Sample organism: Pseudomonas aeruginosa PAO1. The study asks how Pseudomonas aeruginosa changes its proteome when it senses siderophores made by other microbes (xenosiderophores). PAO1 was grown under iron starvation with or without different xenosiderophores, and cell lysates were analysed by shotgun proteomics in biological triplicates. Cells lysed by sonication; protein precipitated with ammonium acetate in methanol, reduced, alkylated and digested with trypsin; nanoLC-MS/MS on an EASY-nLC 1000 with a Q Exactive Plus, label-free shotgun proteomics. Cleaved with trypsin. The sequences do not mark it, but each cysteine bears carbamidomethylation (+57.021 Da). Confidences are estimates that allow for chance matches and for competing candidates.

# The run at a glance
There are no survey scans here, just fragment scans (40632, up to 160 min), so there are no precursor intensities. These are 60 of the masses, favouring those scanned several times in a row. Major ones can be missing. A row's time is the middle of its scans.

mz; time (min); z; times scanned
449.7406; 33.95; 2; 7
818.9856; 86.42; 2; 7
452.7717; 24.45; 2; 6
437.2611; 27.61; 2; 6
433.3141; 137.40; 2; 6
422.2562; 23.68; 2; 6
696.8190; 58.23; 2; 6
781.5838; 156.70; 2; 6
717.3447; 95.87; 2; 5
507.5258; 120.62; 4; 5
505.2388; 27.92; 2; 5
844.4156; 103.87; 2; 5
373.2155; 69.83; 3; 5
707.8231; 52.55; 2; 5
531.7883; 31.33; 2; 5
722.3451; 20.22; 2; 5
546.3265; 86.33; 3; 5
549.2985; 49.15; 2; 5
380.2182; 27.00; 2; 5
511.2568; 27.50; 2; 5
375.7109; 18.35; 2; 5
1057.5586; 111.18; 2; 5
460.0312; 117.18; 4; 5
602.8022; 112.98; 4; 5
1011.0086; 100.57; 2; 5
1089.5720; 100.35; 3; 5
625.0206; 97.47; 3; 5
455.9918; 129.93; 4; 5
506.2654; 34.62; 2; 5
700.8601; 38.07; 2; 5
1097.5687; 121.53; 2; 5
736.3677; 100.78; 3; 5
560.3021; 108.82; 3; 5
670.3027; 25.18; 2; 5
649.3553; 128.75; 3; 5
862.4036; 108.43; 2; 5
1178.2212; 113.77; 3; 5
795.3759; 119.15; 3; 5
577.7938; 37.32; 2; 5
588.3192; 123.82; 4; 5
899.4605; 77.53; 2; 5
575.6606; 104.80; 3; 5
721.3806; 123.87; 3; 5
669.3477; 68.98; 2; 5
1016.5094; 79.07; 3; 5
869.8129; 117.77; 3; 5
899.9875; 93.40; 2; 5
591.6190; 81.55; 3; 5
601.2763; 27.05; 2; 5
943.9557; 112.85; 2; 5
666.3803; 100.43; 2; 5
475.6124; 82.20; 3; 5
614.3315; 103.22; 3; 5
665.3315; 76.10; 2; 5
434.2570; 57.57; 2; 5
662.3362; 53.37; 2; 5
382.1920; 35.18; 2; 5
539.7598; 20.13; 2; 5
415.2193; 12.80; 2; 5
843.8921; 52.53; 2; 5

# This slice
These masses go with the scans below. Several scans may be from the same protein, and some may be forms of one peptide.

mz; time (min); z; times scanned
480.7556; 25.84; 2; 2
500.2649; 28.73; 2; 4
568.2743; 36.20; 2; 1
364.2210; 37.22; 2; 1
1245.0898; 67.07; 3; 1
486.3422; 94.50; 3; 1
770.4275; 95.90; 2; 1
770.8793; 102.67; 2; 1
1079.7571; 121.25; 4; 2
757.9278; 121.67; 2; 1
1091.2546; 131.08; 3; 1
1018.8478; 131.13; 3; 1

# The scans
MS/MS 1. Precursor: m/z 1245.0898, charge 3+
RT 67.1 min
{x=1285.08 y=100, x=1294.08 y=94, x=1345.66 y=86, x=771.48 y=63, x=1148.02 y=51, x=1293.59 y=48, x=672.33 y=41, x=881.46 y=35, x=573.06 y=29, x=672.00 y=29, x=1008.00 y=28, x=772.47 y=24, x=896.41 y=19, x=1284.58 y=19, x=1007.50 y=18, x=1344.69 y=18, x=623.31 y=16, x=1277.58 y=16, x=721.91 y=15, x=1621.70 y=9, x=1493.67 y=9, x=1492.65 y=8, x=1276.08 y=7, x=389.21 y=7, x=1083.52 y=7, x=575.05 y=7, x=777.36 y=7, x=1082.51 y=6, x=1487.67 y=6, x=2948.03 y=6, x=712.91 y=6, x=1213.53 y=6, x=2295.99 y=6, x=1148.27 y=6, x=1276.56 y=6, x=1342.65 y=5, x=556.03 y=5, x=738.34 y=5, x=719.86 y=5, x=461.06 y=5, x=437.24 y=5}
Interpretation: no confident match

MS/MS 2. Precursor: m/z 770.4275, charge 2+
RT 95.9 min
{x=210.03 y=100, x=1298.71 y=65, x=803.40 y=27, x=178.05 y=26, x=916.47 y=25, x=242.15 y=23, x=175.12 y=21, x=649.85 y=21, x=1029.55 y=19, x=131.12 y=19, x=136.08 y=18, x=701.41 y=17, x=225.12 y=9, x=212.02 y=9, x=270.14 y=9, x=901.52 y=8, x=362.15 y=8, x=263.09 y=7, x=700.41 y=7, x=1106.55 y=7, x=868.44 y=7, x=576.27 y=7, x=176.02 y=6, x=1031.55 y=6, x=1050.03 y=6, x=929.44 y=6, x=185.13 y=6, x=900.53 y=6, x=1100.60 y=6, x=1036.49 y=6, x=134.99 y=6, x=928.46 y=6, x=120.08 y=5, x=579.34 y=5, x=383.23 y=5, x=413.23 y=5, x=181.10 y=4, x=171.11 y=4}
Interpretation: LQPTALINLQSGER (probable, 90%)
Fragment annotation: 175.12 = y1, 225.12 = b2-NH3, 242.15 = b2, 270.14 = int PTA, 383.23 = int PTAL, 576.27 = y5, 649.85 = y12 2+, 803.40 = y7, 916.47 = y8, 1100.60 = y10, 1298.71 = y12

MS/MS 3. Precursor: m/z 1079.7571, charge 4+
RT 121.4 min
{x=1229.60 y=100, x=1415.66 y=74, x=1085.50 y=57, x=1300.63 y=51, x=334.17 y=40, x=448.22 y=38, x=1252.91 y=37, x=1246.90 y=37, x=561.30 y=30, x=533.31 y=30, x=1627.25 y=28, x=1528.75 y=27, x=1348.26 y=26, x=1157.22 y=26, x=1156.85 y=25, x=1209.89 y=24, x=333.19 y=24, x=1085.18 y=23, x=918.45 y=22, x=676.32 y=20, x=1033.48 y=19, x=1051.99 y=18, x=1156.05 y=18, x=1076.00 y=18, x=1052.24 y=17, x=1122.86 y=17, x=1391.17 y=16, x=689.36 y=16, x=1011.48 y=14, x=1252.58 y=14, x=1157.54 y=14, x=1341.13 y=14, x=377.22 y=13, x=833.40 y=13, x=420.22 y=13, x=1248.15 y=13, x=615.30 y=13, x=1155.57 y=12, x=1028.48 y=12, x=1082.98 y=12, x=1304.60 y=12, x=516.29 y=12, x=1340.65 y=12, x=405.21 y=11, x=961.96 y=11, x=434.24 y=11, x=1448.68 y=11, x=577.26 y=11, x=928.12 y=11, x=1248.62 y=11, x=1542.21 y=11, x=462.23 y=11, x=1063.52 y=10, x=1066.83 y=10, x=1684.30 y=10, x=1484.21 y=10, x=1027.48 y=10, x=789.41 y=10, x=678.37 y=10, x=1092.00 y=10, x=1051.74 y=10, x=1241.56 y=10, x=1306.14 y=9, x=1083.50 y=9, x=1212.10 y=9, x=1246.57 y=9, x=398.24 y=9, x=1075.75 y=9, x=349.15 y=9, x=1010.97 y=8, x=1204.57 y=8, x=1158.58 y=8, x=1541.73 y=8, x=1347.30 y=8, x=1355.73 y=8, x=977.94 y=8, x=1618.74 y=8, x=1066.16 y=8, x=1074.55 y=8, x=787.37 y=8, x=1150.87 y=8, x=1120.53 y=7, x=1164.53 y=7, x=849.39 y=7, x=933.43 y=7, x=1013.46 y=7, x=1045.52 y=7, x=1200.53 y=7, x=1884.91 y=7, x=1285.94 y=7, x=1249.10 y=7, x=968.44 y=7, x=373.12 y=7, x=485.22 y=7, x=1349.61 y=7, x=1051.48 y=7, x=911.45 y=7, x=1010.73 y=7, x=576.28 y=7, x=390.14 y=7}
Interpretation: none found

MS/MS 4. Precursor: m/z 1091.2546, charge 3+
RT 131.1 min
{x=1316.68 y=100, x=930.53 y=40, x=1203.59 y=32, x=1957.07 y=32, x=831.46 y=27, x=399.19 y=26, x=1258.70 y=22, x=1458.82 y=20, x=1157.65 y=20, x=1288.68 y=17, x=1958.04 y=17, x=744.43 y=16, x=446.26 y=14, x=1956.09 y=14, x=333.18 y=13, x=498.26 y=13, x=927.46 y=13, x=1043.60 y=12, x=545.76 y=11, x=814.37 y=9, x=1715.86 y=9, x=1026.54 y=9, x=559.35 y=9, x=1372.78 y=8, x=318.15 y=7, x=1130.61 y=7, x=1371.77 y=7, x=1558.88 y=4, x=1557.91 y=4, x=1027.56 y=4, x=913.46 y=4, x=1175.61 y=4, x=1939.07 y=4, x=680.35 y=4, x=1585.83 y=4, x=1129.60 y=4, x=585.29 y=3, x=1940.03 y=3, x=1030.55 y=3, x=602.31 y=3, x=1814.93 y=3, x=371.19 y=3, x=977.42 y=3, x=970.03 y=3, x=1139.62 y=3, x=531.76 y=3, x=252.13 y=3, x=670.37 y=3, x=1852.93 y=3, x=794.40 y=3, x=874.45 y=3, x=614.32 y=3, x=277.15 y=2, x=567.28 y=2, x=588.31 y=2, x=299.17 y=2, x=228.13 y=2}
Interpretation: IGRDGEADLYLIPTAEVSLTNIVSGQILDAK (confident, 99%)
Fragment annotation: 277.15 = int LY, 299.17 = int GQI, 333.18 = y3, 399.19 = int PTAE, 446.26 = y4, 498.26 = int PTAEV, 545.76 = b10 2+, 559.35 = y5, 585.29 = int PTAEVS, 602.31 = b11 2+, 670.37 = y6-NH3, 744.43 = y7, 814.37 = b8, 831.46 = y8, 927.46 = b9, 930.53 = y9, 970.03 = y19-NH3 2+, 1043.60 = y10, 1157.65 = y11, 1175.61 = a11, 1203.59 = b11, 1258.70 = y12, 1316.68 = b12, 1371.77 = y13, 1372.78 = y13 13C, 1458.82 = y14, 1585.83 = b15, 1939.07 = y19-NH3, 1956.09 = y19

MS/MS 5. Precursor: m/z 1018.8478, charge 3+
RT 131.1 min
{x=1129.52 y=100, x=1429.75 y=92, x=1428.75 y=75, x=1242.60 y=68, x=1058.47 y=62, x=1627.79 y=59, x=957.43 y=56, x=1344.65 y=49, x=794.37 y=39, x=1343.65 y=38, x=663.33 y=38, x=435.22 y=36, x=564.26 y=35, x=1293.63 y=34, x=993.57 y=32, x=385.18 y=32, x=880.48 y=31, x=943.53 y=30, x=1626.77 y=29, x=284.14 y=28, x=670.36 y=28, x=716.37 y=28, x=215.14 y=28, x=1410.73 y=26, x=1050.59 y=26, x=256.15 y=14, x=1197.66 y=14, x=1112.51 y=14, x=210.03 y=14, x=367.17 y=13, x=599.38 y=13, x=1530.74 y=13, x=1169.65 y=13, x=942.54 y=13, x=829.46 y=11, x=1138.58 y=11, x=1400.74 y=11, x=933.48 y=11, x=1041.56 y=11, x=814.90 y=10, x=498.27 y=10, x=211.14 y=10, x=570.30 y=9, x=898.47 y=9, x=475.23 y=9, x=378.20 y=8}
Interpretation: no reliable match

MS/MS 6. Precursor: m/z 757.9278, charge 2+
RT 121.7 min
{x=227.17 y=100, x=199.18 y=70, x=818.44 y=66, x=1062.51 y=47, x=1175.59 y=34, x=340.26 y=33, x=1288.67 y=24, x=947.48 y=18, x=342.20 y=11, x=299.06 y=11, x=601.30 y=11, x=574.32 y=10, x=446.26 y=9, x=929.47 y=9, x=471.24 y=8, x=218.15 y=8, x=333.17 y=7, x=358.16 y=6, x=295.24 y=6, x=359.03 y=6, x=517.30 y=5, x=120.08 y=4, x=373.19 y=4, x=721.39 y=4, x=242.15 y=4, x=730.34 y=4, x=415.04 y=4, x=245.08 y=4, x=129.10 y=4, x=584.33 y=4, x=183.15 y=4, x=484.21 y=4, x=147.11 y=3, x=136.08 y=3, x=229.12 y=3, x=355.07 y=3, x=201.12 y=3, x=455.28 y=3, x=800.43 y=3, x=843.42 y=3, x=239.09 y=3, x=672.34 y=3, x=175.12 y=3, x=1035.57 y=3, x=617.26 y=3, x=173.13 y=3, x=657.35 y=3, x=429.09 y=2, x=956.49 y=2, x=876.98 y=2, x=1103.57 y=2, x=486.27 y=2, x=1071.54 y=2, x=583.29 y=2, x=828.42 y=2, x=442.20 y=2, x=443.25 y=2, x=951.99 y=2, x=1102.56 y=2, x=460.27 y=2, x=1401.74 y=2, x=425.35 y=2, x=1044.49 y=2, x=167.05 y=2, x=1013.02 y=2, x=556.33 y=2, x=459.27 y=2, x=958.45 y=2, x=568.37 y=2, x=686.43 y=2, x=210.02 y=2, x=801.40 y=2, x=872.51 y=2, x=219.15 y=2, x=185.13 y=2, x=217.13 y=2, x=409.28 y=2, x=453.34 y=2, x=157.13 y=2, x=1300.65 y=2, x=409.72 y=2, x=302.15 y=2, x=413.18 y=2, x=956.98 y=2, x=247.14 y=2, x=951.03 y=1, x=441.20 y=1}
Interpretation: ILLLDEPFGALDAK (confident, 99%)
Fragment annotation: 120.08 = imm(F), 129.10 = y1-H2O, 147.11 = y1, 157.13 = int AL-CO, 185.13 = int AL, 199.18 = a2, 201.12 = y2-NH3, 218.15 = y2, 227.17 = b2, 229.12 = int LD, 242.15 = int GAL, 245.08 = int DE, 302.15 = int PFG, 333.17 = y3, 340.26 = b3, 342.20 = int LLD, 358.16 = int LDE, 373.19 = int PFGA, 409.72 = y8 2+, 425.35 = a4, 446.26 = y4, 453.34 = b4, 455.28 = int LLLD, 471.24 = int LLDE, 486.27 = int PFGAL, 517.30 = y5, 568.37 = b5, 574.32 = y6, 601.30 = int PFGALD, 721.39 = y7, 800.43 = y8-H2O, 818.44 = y8, 929.47 = y9-H2O, 947.48 = y9, 1044.49 = y10-H2O, 1062.51 = y10, 1175.59 = y11, 1288.67 = y12

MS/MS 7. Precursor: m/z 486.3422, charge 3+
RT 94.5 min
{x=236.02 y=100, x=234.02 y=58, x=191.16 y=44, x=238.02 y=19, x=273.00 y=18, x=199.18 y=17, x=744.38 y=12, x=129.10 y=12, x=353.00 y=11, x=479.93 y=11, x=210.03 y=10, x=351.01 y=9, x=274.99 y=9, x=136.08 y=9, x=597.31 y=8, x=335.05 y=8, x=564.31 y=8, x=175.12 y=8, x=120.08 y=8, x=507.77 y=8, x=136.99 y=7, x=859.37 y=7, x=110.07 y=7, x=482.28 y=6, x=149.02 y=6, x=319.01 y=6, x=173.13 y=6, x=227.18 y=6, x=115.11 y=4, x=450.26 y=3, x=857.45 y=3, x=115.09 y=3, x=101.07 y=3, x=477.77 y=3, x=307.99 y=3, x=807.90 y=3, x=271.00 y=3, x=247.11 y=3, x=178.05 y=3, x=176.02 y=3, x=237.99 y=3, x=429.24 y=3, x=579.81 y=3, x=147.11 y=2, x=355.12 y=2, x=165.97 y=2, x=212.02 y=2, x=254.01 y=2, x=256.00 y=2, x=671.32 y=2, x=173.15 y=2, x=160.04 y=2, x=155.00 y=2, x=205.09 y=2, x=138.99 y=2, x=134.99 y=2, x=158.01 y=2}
Interpretation: no confident match

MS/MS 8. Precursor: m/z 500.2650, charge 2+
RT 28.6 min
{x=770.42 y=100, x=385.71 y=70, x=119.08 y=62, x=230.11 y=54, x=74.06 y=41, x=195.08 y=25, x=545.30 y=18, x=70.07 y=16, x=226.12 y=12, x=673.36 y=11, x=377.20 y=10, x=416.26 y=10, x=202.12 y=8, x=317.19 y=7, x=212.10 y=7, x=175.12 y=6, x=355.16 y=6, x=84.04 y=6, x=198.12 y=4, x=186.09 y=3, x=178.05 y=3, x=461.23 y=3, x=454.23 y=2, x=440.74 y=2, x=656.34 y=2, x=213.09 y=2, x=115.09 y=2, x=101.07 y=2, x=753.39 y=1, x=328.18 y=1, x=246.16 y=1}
Interpretation: TQPQEVAAR (confident, 99%)
Fragment annotation: 70.07 = imm(P), 74.06 = a1, 84.04 = imm(E-H2O), 101.07 = imm(Q), 175.12 = y1, 198.12 = int QP-CO, 202.12 = a2, 212.10 = b2-H2O, 213.09 = b2-NH3, 226.12 = int QP, 230.11 = b2, 246.16 = y2, 317.19 = y3, 328.18 = y6-H2O 2+, 355.16 = int PQE, 377.20 = y7-NH3 2+, 385.71 = y7 2+, 416.26 = y4, 440.74 = y8-H2O 2+, 454.23 = int PQEV, 545.30 = y5, 656.34 = y6-NH3, 673.36 = y6, 753.39 = y7-NH3, 770.42 = y7

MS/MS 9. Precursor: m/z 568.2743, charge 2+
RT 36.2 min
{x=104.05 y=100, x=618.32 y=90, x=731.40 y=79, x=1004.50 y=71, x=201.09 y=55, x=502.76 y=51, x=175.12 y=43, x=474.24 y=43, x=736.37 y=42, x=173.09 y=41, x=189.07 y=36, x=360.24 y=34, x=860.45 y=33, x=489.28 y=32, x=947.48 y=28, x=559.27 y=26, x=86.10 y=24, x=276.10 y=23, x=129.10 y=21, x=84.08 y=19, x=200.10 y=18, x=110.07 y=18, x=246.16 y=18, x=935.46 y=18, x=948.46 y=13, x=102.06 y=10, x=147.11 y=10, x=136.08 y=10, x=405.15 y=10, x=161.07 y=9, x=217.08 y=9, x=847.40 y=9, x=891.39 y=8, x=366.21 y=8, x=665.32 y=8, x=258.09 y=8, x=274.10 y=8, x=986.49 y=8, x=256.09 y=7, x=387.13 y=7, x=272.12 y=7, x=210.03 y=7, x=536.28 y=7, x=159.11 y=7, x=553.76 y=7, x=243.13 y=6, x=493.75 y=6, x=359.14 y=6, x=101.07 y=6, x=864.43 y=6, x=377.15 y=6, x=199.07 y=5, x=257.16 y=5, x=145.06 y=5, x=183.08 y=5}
Interpretation: MGSELEEGKR (confident, 99%)
Fragment annotation: 84.08 = imm(K-NH3), 86.10 = imm(L/I), 102.06 = imm(E), 104.05 = imm(M), 145.06 = int GS, 161.07 = a2, 175.12 = y1, 189.07 = b2, 199.07 = int SE-H2O, 217.08 = int SE, 243.13 = int EL, 256.09 = int GSE-H2O, 258.09 = b3-H2O, 274.10 = int GSE, 276.10 = b3, 360.24 = y3, 366.21 = y6 2+, 377.15 = a4, 387.13 = b4-H2O, 405.15 = b4, 474.24 = y8 2+, 489.28 = y4, 493.75 = y9-H2O 2+, 502.76 = y9 2+, 559.27 = prec-H2O 2+, 618.32 = y5, 731.40 = y6, 860.45 = y7, 947.48 = y8, 986.49 = y9-H2O, 1004.50 = y9

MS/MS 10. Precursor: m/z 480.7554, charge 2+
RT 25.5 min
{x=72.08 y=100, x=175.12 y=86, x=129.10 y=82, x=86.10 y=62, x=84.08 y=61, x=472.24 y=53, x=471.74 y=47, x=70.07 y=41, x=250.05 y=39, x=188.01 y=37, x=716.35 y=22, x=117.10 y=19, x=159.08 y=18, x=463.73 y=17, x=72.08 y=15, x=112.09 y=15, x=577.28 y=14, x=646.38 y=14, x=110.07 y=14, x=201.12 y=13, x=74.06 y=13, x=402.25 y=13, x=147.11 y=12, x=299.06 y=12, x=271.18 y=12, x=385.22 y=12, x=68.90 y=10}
Interpretation: unknown

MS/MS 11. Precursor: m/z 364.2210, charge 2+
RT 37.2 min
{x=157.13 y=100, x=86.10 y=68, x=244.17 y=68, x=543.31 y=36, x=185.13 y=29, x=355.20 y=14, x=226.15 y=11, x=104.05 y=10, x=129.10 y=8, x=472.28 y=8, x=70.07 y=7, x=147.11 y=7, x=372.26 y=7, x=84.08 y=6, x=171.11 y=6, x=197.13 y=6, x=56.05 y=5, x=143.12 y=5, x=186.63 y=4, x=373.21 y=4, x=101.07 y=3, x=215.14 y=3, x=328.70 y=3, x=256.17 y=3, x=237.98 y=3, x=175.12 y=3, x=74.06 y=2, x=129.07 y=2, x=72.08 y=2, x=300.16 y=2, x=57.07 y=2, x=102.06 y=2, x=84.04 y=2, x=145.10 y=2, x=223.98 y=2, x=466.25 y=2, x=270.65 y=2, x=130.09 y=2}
Interpretation: ALAVEPK (confident, 99%)
Fragment annotation: 70.07 = imm(P), 72.08 = imm(V), 84.04 = imm(E-H2O), 84.08 = imm(K-NH3), 86.10 = imm(L/I), 102.06 = imm(E), 129.10 = y1-H2O, 130.09 = y1-NH3, 143.12 = int AV-CO, 147.11 = y1, 157.13 = a2, 171.11 = int AV, 185.13 = b2, 226.15 = y2-H2O, 244.17 = y2, 256.17 = b3, 300.16 = int AVE, 328.70 = y6 2+, 355.20 = y3-H2O, 373.21 = y3, 472.28 = y4, 543.31 = y5

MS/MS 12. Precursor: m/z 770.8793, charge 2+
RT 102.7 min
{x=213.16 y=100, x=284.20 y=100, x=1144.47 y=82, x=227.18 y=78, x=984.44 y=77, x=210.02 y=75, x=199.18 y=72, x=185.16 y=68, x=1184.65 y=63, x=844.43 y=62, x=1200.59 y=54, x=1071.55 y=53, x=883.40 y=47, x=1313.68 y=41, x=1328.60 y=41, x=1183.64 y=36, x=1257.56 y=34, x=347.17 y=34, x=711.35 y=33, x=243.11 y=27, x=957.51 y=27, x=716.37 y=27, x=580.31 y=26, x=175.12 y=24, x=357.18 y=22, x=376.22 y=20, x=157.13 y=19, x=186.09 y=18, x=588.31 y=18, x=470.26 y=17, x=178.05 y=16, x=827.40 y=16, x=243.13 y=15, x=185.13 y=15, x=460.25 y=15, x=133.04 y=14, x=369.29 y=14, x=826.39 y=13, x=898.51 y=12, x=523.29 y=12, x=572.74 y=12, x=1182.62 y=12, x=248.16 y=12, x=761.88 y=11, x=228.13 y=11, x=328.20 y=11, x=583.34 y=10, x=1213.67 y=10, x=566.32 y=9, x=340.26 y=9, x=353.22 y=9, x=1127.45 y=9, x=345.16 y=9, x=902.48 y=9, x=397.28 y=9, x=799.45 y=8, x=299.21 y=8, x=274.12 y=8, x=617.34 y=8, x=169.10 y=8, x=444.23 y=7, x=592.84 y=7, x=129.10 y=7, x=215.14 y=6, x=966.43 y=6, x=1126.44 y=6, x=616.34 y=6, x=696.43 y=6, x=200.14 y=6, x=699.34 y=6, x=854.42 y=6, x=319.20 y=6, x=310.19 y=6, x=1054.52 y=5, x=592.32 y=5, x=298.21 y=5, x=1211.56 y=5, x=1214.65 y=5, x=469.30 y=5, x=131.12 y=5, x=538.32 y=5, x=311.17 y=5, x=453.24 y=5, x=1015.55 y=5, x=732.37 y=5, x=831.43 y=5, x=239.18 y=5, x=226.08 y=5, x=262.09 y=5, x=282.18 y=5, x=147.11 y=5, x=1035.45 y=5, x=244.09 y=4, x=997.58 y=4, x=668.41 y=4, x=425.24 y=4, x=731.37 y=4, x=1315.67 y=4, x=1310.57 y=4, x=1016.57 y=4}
Interpretation: VLALCTGDMGFGATK (confident, 99%)
Fragment annotation: 129.10 = y1-H2O, 133.04 = imm(C(cam)), 147.11 = y1, 185.16 = a2, 213.16 = b2, 248.16 = y2, 284.20 = b3, 298.21 = int LAL, 319.20 = y3, 345.16 = int ALC, 369.29 = a4, 376.22 = y4, 397.28 = b4, 523.29 = y5, 572.74 = y11 2+, 580.31 = y6, 711.35 = y7, 761.88 = prec-H2O 2+, 883.40 = y9, 966.43 = y10-H2O, 984.44 = y10, 1127.45 = y11-NH3, 1144.47 = y11, 1257.56 = y12, 1328.60 = y13
Another precursor seems to contribute: LIIENIQQQIGDR, 2+, precursor 770.43. Ions: 175.12 = y1, 227.18 = b2, 340.26 = b3, 347.17 = y3, 460.25 = y4, 469.30 = b4, 583.34 = b5, 588.31 = y5, 696.43 = b6, 716.37 = y6, 844.43 = y7, 957.51 = y8, 1071.55 = y9, 1200.59 = y10, 1313.68 = y11

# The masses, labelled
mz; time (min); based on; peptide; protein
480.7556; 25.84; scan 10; not assigned; -
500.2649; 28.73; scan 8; TQPQEVAAR; serS
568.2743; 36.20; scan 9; MGSELEEGKR; serS
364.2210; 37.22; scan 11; ALAVEPK; cysA
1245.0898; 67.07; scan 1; not assigned; -
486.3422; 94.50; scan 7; not assigned; -
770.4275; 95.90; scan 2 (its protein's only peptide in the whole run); LQPTALINLQSGER; lpxK (rests on one peptide)
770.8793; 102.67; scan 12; VLALCTGDMGFGATK; serS
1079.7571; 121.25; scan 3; not assigned; -
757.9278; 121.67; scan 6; ILLLDEPFGALDAK; cysA
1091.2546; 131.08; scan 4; IGRDGEADLYLIPTAEVSLTNIVSGQILDAK; serS
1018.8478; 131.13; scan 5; not assigned; -

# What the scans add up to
- Scans 4, 8, 9 and 12: 4 peptides of Serine--tRNA ligase (serS, Q9I0M6). These scans cover residues 9-17, 78-87, 220-250 and 321-335 of its 426 residues.
- Scans 6 and 11: 2 peptides of Sulfate/thiosulfate import ATP-binding protein CysA (cysA, Q9I6L0). These scans cover residues 150-170 of its 329 residues.